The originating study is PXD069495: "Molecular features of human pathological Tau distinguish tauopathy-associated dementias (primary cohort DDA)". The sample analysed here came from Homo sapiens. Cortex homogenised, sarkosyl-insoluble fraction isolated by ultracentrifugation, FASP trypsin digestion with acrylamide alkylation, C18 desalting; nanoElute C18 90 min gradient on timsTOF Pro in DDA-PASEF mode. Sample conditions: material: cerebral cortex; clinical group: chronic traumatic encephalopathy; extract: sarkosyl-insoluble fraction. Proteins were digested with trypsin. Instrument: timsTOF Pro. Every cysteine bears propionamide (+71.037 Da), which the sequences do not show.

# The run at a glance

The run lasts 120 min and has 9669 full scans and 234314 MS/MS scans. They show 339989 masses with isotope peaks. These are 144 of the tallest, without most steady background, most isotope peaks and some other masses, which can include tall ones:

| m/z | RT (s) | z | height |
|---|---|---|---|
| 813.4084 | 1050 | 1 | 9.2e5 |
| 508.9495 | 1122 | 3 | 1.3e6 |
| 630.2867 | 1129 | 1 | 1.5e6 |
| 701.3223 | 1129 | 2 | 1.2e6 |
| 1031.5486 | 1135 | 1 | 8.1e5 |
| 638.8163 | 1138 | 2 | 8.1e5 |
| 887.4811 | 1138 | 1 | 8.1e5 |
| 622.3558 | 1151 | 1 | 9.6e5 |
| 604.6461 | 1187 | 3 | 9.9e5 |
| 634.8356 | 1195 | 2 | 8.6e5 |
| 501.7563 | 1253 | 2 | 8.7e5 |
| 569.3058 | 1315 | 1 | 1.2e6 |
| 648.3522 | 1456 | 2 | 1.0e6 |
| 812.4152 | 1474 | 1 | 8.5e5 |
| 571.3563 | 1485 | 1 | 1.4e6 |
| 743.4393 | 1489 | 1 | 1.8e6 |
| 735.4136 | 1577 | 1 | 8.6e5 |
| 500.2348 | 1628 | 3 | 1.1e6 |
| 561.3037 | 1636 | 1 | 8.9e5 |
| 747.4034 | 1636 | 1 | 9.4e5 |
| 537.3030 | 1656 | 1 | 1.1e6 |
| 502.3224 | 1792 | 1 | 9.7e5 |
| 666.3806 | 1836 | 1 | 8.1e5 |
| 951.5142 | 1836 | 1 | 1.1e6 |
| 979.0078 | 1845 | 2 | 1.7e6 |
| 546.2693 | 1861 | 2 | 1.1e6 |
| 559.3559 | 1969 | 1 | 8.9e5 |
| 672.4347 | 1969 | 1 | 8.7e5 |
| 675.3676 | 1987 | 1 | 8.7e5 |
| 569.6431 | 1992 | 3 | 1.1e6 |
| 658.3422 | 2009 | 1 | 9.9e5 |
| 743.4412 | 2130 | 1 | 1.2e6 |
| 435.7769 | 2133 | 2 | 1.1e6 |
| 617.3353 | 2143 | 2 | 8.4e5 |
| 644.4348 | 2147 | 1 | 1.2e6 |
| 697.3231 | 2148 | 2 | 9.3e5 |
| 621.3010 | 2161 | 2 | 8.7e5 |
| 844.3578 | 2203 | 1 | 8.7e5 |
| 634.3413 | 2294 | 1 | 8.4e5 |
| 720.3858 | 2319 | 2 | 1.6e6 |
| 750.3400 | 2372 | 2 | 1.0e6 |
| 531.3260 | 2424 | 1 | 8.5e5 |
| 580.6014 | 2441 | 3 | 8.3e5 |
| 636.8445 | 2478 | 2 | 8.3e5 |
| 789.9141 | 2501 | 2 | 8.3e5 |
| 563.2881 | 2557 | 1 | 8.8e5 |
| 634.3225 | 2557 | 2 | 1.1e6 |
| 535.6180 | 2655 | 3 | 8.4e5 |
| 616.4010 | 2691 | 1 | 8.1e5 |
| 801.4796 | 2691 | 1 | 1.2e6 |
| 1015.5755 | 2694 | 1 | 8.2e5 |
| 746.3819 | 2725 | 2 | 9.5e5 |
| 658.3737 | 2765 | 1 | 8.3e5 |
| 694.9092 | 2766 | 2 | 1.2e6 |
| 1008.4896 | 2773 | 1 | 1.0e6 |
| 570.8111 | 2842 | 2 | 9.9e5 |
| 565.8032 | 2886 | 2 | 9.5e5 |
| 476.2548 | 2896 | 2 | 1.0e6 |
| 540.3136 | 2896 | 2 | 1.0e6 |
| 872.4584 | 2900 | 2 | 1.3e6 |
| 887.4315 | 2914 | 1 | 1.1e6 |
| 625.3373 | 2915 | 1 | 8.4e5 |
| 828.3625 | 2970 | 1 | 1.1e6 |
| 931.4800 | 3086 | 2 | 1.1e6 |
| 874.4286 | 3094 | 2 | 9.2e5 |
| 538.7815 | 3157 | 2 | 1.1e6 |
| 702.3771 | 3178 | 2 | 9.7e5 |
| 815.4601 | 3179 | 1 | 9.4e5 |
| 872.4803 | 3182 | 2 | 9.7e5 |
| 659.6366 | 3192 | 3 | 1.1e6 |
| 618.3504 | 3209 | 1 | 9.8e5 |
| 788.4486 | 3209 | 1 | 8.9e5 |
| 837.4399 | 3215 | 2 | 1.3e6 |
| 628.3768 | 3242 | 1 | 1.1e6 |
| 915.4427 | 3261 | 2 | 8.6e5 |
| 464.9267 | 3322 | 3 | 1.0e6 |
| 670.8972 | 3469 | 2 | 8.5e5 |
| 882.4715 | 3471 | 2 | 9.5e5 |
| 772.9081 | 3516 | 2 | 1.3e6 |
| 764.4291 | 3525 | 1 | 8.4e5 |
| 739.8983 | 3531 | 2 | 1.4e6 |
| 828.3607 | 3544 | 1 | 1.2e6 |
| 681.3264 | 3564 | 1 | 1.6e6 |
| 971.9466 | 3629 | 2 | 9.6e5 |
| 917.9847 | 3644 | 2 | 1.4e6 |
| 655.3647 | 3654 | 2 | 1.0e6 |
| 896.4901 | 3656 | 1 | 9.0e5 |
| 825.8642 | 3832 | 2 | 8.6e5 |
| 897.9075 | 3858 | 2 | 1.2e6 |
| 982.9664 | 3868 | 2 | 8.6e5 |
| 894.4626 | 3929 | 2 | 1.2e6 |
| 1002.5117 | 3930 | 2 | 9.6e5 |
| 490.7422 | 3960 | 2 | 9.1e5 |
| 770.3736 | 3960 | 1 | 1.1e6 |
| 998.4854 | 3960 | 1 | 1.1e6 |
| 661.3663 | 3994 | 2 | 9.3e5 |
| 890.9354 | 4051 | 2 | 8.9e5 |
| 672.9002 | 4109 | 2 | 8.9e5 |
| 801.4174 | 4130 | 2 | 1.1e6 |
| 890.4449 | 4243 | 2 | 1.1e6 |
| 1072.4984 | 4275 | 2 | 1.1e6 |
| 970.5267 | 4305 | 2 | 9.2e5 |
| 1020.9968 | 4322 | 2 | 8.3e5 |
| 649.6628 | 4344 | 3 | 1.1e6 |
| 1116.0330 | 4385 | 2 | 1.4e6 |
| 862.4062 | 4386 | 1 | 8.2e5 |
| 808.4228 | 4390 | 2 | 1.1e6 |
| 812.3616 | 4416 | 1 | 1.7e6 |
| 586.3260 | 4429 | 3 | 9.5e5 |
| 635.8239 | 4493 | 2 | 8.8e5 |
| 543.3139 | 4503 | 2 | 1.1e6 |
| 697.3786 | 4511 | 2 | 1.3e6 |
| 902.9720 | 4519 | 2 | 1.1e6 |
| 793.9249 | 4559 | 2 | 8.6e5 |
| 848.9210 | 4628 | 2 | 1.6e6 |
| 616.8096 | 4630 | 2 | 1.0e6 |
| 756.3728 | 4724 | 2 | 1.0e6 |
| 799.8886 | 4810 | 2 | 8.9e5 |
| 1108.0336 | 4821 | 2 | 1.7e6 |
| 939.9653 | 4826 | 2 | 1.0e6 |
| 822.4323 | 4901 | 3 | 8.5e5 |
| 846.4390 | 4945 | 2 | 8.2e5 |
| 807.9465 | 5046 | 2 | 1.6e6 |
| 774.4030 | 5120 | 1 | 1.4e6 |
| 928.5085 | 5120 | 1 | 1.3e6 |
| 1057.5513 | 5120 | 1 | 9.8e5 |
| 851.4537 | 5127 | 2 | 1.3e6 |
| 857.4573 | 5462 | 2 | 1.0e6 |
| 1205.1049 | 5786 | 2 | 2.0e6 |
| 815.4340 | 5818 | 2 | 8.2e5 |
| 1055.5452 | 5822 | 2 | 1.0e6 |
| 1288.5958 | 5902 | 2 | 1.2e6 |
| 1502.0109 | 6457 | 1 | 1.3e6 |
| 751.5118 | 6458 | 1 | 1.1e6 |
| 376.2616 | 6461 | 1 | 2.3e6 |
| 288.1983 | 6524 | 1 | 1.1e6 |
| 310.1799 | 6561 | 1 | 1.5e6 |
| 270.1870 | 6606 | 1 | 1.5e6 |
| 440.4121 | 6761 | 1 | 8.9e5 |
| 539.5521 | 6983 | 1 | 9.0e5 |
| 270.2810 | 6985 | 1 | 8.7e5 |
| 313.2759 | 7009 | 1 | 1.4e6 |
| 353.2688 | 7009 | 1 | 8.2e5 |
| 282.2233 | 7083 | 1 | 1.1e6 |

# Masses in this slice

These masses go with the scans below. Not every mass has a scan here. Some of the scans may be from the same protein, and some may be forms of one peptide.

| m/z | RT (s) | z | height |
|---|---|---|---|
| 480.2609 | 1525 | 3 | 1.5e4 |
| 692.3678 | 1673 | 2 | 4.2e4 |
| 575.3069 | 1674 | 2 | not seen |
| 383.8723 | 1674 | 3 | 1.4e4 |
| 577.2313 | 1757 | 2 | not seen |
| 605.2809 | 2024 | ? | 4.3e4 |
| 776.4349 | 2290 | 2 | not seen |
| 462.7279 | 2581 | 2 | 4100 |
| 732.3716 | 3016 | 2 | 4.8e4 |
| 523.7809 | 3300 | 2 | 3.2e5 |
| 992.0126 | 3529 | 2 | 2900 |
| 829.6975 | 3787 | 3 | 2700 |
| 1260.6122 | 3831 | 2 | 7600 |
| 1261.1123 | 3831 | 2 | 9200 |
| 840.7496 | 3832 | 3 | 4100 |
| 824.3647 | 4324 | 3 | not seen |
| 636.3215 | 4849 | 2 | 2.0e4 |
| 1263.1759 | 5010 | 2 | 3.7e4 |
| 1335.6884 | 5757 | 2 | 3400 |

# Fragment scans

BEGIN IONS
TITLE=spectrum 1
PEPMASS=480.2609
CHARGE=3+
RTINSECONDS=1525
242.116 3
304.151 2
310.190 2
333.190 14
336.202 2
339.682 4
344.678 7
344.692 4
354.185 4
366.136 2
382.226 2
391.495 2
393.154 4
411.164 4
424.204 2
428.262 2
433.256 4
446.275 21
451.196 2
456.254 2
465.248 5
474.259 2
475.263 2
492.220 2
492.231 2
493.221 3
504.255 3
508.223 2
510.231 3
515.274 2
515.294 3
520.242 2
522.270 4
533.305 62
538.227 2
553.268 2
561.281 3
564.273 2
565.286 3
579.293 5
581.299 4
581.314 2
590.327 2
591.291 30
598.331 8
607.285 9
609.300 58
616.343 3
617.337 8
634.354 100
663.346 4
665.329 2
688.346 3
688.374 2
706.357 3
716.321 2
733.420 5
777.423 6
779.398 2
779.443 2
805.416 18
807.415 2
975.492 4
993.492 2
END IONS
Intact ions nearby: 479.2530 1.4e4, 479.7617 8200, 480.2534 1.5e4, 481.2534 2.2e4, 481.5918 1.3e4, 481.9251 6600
Labelled peaks: 242.116: internal GSP, 333.190: y3, 336.202: b3, 344.678: b7-H2O^2, 411.164: internal HEGS, 428.262: y4-H2O, 446.275: y4, 465.248: b4, 474.259: prec-H2O^3, 504.255: b5-H2O, 515.294: y5-H2O, 522.270: b5, 533.305: y5, 591.291: b6-H2O, 609.300: b6, 616.343: y6-H2O, 617.337: y6-NH3, 634.354: y6, 688.346: b7-H2O, 706.357: b7, 733.420: y7, 777.423: a8, 805.416: b8, 975.492: b10-H2O, 993.492: b10
Suggested sequence: VVHEGSPVTSISAR, probability 99%

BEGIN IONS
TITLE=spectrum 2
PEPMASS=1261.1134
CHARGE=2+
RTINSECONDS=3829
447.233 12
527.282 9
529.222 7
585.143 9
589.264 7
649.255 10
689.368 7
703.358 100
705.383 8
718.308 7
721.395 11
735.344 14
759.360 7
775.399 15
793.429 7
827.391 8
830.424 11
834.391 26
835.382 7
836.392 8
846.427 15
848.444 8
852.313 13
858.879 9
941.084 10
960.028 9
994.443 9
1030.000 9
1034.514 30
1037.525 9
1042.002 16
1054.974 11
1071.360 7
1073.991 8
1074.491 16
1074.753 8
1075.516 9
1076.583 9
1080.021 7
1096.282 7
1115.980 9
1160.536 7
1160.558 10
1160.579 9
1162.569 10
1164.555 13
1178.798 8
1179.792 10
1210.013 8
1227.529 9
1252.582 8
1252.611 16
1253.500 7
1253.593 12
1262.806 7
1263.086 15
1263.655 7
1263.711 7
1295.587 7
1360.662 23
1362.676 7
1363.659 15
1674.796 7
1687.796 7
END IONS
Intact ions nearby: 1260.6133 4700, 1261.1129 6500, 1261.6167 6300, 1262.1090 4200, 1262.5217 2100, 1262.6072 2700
Labelled peaks: 527.282: internal PTQTV, 703.358: y6, 775.399: b7, 834.391: y7, 846.427: b8, 1034.514: y9, 1074.491: y20^2, 1162.569: y10, 1252.582: prec-NH3^2, 1360.662: y12, 1687.796: b16
Suggested sequence: FIIGESQAGEQ[Deamidated]PTQTVMP[Oxidation]GQVMR, probability 45% / FIIGESQAGEQPTQTVM[Oxidation]PGQVMR as its M+1 isotope, probability 25% / FIIGESQAGEQ[Deamidated]PTQTVMPGQVM[Oxidation]R, probability 20%

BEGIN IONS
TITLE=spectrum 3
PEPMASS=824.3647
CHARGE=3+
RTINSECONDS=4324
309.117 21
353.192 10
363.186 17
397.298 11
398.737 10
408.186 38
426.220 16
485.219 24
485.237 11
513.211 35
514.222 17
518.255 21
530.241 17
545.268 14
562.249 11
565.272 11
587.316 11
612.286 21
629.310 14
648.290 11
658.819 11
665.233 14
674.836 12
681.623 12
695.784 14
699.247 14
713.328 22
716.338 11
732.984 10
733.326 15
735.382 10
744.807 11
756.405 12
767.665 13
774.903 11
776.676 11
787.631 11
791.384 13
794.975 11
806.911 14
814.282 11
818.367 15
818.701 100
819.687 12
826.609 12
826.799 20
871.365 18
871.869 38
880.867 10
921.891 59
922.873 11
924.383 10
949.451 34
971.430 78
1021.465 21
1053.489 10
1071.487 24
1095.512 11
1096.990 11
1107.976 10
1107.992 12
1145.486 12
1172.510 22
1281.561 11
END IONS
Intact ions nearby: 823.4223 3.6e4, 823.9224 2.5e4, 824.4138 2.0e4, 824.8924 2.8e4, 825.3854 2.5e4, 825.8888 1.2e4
Labelled peaks: 513.211: b5-NH3, 518.255: y4, 530.241: b5, 612.286: b6-NH3, 629.310: b6, 648.290: y5-NH3, 713.328: b7-NH3, 818.367: prec-H2O^3, 818.701: prec-NH3^3, 871.365: y14^2, 871.869: y14^2 iso1, 921.891: y15^2, 949.451: y7, 971.430: y16^2, 1107.992: y18^2
Suggested sequence: QGACVVTGSEDMCVHFFDVER, probability 90%

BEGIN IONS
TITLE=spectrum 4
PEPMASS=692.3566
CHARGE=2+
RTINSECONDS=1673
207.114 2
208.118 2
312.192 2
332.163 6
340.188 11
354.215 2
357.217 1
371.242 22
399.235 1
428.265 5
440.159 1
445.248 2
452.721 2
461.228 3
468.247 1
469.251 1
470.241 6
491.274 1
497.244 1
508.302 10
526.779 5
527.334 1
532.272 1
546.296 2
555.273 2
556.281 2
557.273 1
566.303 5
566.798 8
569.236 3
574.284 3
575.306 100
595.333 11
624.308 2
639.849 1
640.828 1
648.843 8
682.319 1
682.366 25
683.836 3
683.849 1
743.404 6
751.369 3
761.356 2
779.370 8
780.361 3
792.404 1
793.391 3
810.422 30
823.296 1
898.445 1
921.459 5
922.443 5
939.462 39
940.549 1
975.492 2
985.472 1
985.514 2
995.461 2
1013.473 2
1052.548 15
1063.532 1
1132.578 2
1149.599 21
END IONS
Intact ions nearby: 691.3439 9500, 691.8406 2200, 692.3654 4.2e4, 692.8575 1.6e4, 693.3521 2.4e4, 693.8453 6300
Labelled peaks: 207.114: a2, 332.163: b3, 340.188: internal PIE, 354.215: y3-NH3, 371.242: y3, 445.248: b4, 461.228: y8-H2O^2, 468.247: internal PIEQ, 470.241: y8^2, 491.274: y4-NH3, 508.302: y4, 526.779: y9^2, 546.296: a5, 556.281: b5-H2O, 566.303: y10-H2O^2, 566.798: y10-NH3^2, 574.284: b5, 575.306: y10^2, 595.333: y5, 648.843: y11^2, 682.366: y6, 683.836: prec-NH3^2, 792.404: y7-H2O, 793.391: y7-NH3, 810.422: y7, 921.459: y8-H2O, 922.443: y8-NH3, 939.462: y8, 985.472: a9, 995.461: b9-H2O, 1013.473: b9, 1052.548: y9, 1132.578: y10-NH3, 1149.599: y10
Suggested sequence: SFPIEQSSHPVR, probability 99%

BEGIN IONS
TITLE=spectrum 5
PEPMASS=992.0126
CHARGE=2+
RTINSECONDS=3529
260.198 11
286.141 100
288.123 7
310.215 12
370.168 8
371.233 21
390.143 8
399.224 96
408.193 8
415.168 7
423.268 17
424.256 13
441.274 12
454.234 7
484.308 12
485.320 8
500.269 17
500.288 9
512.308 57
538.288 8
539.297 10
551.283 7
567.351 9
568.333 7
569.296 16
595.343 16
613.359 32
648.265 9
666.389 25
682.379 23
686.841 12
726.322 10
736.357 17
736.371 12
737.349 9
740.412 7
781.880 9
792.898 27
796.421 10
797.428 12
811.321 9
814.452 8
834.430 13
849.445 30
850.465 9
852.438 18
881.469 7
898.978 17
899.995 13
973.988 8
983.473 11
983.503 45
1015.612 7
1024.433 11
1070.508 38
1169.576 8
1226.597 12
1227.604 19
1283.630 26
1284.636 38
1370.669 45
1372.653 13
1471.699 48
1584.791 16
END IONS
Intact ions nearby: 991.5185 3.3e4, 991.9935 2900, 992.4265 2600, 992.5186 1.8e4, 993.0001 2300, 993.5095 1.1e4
Labelled peaks: 260.198: y2, 286.141: b3, 399.224: b4, 423.268: y3, 441.274: internal DVII, 512.308: b5, 538.288: y4, 595.343: b6-H2O, 613.359: b6, 666.389: y5, 682.379: b7-H2O, 736.357: y14^2, 792.898: y15^2, 796.421: b9-H2O, 834.430: y7-H2O, 849.445: y16^2, 852.438: y7, 898.978: y17^2, 983.473: y8, 983.503: prec-NH3^2, 1070.508: y9, 1169.576: y10, 1226.597: y11, 1283.630: y12, 1284.636: y12 iso1, 1370.669: y13, 1471.699: y14, 1584.791: y15
Suggested sequence: ADVIITSGGVSMGEKDYLK, probability 99%

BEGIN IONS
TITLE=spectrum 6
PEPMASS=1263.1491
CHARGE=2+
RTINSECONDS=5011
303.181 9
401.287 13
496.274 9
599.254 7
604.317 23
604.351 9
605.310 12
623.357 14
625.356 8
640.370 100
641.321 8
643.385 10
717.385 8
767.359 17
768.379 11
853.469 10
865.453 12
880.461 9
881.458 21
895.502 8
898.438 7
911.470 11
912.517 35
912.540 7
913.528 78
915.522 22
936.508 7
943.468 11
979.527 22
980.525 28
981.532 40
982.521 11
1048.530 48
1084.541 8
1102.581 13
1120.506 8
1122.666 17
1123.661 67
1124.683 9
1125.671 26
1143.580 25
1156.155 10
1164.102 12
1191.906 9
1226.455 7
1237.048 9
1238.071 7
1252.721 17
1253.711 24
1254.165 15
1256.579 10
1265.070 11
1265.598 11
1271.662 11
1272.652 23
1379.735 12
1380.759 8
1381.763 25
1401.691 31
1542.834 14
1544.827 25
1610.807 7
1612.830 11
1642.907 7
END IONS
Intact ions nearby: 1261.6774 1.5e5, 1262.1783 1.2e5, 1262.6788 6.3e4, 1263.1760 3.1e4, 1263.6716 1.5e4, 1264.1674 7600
Labelled peaks: 401.287: y3, 640.370: b7, 911.470: b9, 943.468: y17^2, 1048.530: y19^2, 1102.581: y9, 1254.165: prec-H2O^2
Suggested sequence: VTTGAPIPCGADAVVQVEDTELIR, probability 60%

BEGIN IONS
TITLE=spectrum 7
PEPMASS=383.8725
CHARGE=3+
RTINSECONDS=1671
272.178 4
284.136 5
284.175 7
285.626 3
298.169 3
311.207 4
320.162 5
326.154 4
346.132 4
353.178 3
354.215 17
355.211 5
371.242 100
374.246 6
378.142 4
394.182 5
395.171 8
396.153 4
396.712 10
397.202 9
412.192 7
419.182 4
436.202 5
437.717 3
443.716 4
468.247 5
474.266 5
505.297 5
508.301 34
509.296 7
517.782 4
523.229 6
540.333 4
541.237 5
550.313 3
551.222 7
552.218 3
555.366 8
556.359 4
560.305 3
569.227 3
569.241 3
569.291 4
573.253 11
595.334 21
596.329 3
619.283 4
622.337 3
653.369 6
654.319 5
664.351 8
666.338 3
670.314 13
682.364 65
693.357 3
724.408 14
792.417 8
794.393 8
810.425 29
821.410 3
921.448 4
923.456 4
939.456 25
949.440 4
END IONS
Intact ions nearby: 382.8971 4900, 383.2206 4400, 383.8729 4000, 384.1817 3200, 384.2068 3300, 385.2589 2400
Compared with scan 4, the neutral mass is about 234.10 Da lighter. The two peak together, so the shorter may have broken off the longer in the ion source. The peaks in common include that scan's y3, y4, y5, y6 and y7.
Labelled peaks: 298.169: y5^2, 354.215: y3-NH3, 371.242: y3, 396.712: y7-H2O^2, 397.202: y7-NH3^2, 468.247: b4, 508.301: y4, 595.334: y5, 664.351: y6-H2O, 682.364: y6, 792.417: y7-H2O, 810.425: y7, 921.448: y8-H2O
Suggested sequence: PIEQSSHPVR, probability 99%

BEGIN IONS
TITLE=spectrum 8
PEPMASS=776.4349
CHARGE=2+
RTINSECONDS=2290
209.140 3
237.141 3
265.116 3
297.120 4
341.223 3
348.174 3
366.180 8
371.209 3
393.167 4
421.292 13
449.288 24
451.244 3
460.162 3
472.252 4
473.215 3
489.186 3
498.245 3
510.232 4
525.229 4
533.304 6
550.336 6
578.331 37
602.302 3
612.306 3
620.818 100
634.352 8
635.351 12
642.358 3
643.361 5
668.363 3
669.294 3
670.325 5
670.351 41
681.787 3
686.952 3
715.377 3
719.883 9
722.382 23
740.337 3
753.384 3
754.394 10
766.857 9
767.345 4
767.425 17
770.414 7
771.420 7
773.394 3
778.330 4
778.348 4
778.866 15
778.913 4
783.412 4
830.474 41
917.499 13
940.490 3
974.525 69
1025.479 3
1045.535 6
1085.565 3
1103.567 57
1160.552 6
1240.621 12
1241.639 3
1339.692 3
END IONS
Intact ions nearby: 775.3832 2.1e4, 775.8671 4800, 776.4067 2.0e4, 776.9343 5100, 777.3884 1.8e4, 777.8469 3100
Against scan 1, this peptide measures about 113.09 Da heavier. The peaks in common include that scan's y5 and y6. Shifted by that mass: scan 1's b3 to 449.288 (b4 here), b4 to 578.331 (b5 here), b5 to 635.351 (b6 here), b6 to 722.382 (b7 here).
Labelled peaks: 366.180: internal VHE, 421.292: a4, 449.288: b4, 533.304: y5, 550.336: a5, 578.331: b5, 612.306: y12-NH3^2, 620.818: y12^2, 634.352: y6, 635.351: b6, 670.351: y13^2, 719.883: y14^2, 722.382: b7, 767.425: prec-H2O^2, 830.474: y8, 917.499: y9, 974.525: y10, 1085.565: y11-H2O, 1103.567: y11, 1240.621: y12, 1339.692: y13
Suggested sequence: LVVHEGSPVTSISAR, probability 99%

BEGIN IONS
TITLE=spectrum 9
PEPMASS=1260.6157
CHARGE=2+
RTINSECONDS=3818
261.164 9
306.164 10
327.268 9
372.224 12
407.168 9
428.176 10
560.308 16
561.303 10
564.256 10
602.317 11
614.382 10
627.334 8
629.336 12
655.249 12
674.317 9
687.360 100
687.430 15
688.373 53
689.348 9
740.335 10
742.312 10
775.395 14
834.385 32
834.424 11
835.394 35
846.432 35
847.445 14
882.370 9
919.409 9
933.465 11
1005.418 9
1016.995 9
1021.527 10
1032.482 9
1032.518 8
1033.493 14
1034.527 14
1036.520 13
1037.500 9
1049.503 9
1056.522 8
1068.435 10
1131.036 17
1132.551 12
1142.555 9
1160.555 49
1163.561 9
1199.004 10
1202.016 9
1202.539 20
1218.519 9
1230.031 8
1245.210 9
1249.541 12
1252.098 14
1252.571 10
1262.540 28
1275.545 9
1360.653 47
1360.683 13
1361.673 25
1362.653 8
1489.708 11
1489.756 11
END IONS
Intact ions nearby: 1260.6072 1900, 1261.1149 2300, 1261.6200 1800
Labelled peaks: 261.164: b2, 306.164: y2, 560.308: b5, 629.336: b6-H2O, 674.317: internal PTQTVM[Oxidation], 687.360: y6, 775.395: b7, 834.385: y7, 846.432: b8, 933.465: y8, 1032.482: b10, 1034.527: y9, 1142.555: b11-H2O, 1160.555: b11, 1252.098: prec-NH3^2, 1360.683: y12
Suggested sequence: FIIGESQAGEQPTQTVM[Oxidation]PGQVMR, probability 99%

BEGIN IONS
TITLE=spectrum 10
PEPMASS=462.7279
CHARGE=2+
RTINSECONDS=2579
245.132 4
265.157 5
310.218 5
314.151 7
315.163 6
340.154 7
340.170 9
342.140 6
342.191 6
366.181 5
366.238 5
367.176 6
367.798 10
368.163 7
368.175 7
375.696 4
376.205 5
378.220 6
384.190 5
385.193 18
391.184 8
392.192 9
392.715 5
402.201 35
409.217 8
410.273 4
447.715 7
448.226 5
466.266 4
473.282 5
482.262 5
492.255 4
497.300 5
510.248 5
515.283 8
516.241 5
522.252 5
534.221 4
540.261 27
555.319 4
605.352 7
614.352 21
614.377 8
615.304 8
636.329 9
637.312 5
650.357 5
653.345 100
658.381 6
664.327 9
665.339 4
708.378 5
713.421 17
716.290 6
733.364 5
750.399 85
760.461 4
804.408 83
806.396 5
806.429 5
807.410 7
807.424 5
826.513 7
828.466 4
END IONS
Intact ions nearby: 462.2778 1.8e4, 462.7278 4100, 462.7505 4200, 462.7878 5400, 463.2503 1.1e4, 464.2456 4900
Labelled peaks: 367.176: b3-H2O, 375.696: y6^2, 385.193: b3, 392.192: y3-NH3, 409.217: y3, 516.241: b4, 522.252: y4-H2O, 540.261: y4, 636.329: y5-NH3, 653.345: y5, 733.364: y6-NH3, 750.399: y6
Suggested sequence: CPLMSFR, probability 90%

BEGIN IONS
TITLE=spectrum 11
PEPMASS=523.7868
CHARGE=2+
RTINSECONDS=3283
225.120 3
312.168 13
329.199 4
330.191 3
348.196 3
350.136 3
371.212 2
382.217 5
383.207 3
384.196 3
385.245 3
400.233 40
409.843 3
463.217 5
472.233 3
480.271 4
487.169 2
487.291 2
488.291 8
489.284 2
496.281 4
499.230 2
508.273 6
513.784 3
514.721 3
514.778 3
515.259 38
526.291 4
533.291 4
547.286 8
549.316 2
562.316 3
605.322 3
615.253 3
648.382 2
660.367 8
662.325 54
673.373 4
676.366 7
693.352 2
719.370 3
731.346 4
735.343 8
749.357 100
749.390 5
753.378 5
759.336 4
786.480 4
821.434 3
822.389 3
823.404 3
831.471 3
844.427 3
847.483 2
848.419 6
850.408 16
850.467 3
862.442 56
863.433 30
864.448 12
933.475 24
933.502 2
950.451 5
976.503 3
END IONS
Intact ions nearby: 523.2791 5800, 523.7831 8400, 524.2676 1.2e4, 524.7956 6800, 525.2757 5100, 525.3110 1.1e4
Labelled peaks: 312.168: y3-NH3, 350.136: internal SFD, 383.207: y4-NH3, 385.245: b4, 400.233: y4, 463.217: internal LSFD, 514.778: prec-H2O^2, 515.259: y5, 662.325: y6, 731.346: y7-H2O, 749.357: y7, 844.427: y8-H2O, 862.442: y8, 933.475: y9
Suggested sequence: LALSFDAPGR, probability 99%

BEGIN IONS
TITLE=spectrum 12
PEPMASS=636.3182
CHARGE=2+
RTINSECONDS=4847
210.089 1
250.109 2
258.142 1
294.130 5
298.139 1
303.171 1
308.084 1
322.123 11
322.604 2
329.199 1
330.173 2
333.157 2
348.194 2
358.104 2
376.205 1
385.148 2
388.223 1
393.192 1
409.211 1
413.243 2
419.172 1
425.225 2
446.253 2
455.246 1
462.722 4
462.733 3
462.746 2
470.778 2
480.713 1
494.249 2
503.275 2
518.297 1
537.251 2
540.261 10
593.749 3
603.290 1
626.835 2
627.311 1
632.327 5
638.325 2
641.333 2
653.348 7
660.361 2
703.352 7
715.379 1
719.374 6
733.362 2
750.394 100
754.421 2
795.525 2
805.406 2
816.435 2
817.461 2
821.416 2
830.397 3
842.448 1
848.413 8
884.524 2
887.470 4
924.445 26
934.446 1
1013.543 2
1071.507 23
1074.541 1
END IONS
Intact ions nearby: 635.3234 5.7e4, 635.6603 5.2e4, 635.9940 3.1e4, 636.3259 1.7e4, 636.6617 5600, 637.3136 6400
Relative to scan 10, the neutral mass is about 347.18 Da heavier. The peaks in common include scan 10's y3, y4, y5 and y6.
Labelled peaks: 322.123: internal FC, 348.194: b3, 409.211: y3, 419.172: internal FCP, 462.722: y7^2, 540.261: y4, 627.311: prec-H2O^2, 653.348: y5, 733.362: y6-NH3, 750.394: y6, 924.445: y7, 1071.507: y8
Suggested sequence: SIFCPLMSFR, probability 99%

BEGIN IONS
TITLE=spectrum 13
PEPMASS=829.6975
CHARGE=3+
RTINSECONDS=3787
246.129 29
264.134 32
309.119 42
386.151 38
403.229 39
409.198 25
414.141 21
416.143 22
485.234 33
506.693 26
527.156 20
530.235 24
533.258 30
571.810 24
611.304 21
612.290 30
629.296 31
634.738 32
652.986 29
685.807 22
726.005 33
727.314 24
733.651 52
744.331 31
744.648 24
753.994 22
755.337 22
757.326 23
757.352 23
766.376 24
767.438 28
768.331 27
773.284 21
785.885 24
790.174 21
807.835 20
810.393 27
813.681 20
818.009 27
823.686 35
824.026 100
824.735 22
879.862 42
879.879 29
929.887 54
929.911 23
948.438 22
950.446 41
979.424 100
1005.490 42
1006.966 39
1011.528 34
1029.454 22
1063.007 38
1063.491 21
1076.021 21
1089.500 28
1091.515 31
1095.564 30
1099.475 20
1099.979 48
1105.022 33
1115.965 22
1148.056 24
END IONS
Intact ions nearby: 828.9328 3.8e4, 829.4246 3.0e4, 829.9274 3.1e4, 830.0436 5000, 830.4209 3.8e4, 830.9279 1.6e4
Against scan 3, the neutral mass is about 16.00 Da heavier. The peaks in common include scan 3's b5 and b6. Moved by the same mass, divided by the ion's charge: that scan's y15^2 to 929.887, y16^2 to 979.424.
Labelled peaks: 403.229: y3, 414.141: b4-NH3, 530.235: b5, 611.304: b6-H2O, 612.290: b6-NH3, 629.296: b6, 823.686: prec-H2O^3, 824.026: prec-NH3^3, 929.887: y15^2, 979.424: y16^2, 1115.965: y18^2
Suggested sequence: QGACVVTGSEDM[Oxidation]CVHFFDVER, probability 60%

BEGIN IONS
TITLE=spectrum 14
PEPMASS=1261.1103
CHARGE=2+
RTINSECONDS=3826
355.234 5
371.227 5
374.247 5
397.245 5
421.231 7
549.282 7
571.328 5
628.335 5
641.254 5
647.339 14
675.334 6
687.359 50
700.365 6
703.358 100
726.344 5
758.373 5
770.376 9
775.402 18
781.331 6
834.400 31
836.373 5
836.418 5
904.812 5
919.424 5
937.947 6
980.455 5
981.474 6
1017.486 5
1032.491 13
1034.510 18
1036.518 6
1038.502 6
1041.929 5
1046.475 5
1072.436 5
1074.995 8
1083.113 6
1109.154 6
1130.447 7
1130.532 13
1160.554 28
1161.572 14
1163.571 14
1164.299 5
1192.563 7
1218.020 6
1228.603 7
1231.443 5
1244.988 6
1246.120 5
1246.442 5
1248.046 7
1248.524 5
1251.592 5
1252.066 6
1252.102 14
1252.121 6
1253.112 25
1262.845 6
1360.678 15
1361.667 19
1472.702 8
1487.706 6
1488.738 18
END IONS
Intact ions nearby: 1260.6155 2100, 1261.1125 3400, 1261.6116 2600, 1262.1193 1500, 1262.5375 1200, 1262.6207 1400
Relative to scan 9, this peptide measures about 0.99 Da heavier. Recurring here: scan 9's b7, b10, b11, y7 and y9. Shifted by that mass: that scan's y12 to 1361.667.
Labelled peaks: 374.247: b3, 421.231: y3, 549.282: y4, 647.339: b6, 703.358: y6, 758.373: b7-NH3, 775.402: b7, 834.400: y7, 937.947: y17^2, 981.474: y18^2, 1017.486: y9-NH3, 1032.491: b10, 1034.510: y9, 1160.554: b11, 1163.571: y10, 1252.102: prec-H2O^2, 1361.667: y12, 1472.702: y13-NH3, 1487.706: b14
Suggested sequence: FIIGESQAGEQPTQ[Deamidated]TVMPGQVM[Oxidation]R, probability 55% / FIIGESQAGEQPTQTVMPGQVM[Oxidation]R as its M+1 isotope, probability 25% / FIIGESQAGEQPTQ[Deamidated]TVMP[Oxidation]GQVMR, probability 15%

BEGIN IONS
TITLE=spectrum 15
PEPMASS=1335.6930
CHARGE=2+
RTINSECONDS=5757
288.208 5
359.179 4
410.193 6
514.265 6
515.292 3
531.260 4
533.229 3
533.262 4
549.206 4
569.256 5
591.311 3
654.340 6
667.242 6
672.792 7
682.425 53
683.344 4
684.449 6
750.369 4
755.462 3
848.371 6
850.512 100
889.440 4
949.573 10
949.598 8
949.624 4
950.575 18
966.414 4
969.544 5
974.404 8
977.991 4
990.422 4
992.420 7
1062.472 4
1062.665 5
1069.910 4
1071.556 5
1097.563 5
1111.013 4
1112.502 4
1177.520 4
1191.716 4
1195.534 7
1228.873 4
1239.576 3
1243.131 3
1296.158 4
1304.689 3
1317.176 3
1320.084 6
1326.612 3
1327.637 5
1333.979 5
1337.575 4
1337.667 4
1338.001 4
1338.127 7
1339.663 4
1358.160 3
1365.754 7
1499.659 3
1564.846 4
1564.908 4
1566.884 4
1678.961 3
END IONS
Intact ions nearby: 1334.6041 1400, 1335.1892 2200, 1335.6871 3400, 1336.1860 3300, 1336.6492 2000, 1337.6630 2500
Labelled peaks: 288.208: y2, 359.179: b3, 533.229: b4, 682.425: y6, 848.371: b7, 850.512: y8, 949.573: y9, 974.404: b9-H2O, 992.420: b9, 1062.665: y10, 1191.716: y11, 1365.754: y12, 1678.961: y15
Suggested sequence: LACCSLDGSISLCQ[Deamidated]LVPAPPTVLR, probability 90%

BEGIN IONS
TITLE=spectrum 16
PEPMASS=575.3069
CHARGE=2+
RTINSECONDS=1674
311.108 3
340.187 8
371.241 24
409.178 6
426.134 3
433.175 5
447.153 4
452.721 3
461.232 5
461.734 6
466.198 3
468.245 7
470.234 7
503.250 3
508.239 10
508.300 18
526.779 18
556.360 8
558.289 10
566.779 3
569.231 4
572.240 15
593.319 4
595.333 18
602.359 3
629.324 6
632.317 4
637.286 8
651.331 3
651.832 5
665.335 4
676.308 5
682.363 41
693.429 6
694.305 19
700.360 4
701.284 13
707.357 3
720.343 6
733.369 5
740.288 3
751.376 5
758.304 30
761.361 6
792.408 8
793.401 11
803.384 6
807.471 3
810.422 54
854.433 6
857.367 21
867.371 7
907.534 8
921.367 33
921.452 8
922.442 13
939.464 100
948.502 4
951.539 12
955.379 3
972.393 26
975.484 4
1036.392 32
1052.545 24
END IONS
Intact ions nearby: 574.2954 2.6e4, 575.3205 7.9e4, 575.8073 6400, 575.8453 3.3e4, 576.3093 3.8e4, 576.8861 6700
Same neutral mass as scan 7, in a different charge state and at about the same time. The peaks in common include that scan's b4, y3, y4, y5, y6 and y7.
Labelled peaks: 340.187: b3, 371.241: y3, 461.232: y8-H2O^2, 461.734: y8-H2O^2 iso1, 468.245: b4, 470.234: y8^2, 508.300: y4, 526.779: y9^2, 595.333: y5, 665.335: y6-NH3, 682.363: y6, 761.361: b7-H2O, 792.408: y7-H2O, 793.401: y7-NH3, 810.422: y7, 921.452: y8-H2O, 922.442: y8-NH3, 939.464: y8, 975.484: b9, 1052.545: y9
Suggested sequence: PIEQSSHPVR, probability 99%

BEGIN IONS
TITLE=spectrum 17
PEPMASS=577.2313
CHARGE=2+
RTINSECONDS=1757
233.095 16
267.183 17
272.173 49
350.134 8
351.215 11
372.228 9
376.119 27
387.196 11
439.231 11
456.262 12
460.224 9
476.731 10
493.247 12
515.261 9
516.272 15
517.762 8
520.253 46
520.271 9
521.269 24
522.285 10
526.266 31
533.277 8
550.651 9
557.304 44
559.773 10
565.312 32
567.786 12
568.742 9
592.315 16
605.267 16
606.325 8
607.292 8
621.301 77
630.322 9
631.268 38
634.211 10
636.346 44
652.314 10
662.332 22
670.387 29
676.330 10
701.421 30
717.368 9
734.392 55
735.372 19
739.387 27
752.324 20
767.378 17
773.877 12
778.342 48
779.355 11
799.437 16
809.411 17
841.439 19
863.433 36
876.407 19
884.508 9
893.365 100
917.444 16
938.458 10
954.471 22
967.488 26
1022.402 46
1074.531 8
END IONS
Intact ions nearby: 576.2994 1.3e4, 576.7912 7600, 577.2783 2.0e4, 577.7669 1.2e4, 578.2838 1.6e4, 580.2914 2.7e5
Labelled peaks: 233.095: a2, 272.173: y2, 376.119: b3, 387.196: y3, 631.268: y5, 634.211: b5-H2O, 778.342: y6, 893.365: y7, 1022.402: y8
Suggested sequence: MEDFEDDPR, probability 99%

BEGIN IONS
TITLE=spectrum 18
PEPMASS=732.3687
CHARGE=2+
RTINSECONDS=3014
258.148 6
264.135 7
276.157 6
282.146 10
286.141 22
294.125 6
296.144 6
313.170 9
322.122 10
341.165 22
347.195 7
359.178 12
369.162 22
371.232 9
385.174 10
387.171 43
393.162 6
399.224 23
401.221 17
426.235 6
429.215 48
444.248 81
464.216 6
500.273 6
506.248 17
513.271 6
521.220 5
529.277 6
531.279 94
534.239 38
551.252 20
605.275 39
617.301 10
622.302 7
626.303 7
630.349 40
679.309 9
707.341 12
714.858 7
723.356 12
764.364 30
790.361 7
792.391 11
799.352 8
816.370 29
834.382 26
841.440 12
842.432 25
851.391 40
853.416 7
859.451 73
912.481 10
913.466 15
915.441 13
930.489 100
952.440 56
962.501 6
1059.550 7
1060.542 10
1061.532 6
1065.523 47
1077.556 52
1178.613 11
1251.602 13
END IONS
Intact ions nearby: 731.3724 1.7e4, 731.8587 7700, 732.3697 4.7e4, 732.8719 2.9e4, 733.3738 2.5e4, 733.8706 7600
Against scan 5, this peptide measures about 519.29 Da lighter. The peaks in common include scan 5's b3 and b4. Moved by the same mass: scan 5's y13 to 851.391 (y9 here), y15 to 1065.523 (y11 here).
Labelled peaks: 258.148: a3, 276.157: y2, 286.141: b3, 371.232: a4, 399.224: b4, 464.216: y4, 551.252: y5, 630.349: y13-H2O^2, 707.341: y7, 764.364: y8, 834.382: y9-NH3, 851.391: y9, 952.440: y10, 1065.523: y11, 1178.613: y12
Suggested sequence: ADVIITSGGVSMGEK, probability 90%

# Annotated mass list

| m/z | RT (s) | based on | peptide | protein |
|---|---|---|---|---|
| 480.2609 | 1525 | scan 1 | VVHEGSPVTSISAR | WDR13 |
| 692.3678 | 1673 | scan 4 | SFPIEQSSHPVR | WDR13 |
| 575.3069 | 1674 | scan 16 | PIEQSSHPVR | WDR13 |
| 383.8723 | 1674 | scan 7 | PIEQSSHPVR | WDR13 |
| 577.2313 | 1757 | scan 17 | MEDFEDDPR | WDR13 |
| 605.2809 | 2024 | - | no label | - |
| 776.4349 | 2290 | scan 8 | LVVHEGSPVTSISAR | WDR13 |
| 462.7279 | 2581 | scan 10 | CPLMSFR | WDR13 |
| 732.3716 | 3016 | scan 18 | ADVIITSGGVSMGEK | GPHN |
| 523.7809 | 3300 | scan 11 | LALSFDAPGR | WDR13 |
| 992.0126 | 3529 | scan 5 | ADVIITSGGVSMGEKDYLK | GPHN |
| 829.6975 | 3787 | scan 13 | QGACVVTGSEDM[Oxidation]CVHFFDVER (uncertain) | WDR13, if the peptide is right |
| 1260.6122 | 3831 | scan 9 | FIIGESQAGEQPTQTVM[Oxidation]PGQVMR | GPHN |
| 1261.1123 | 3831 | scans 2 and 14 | FIIGESQAGEQPTQ[Deamidated]TVMPGQVM[Oxidation]R (modification uncertain) | GPHN |
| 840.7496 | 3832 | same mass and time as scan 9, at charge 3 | FIIGESQAGEQPTQTVM[Oxidation]PGQVMR | GPHN |
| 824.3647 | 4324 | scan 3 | QGACVVTGSEDMCVHFFDVER | WDR13 |
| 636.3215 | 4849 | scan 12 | SIFCPLMSFR | WDR13 |
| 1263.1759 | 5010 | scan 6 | VTTGAPIPCGADAVVQVEDTELIR (uncertain) | GPHN, if the peptide is right |
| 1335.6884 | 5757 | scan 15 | LACCSLDGSISLCQ[Deamidated]LVPAPPTVLR | WDR13 |

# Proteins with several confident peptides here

- Scans 1, 3, 4, 7, 8, 10, 11, 12, 15, 16 and 17: 10 peptides of WD repeat-containing protein 13 (WDR13, Q9H1Z4). These scans cover residues 93-101, 188-211, 308-317, 346-360 and 398-440 of its 485 residues. Scan 13 may belong here too.
- Scans 2, 5, 9, 14 and 18: 3 peptides of Gephyrin (GPHN, Q9NQX3). These scans cover residues 388-410 and 565-583 of its 736 residues. Scan 6 may belong here too.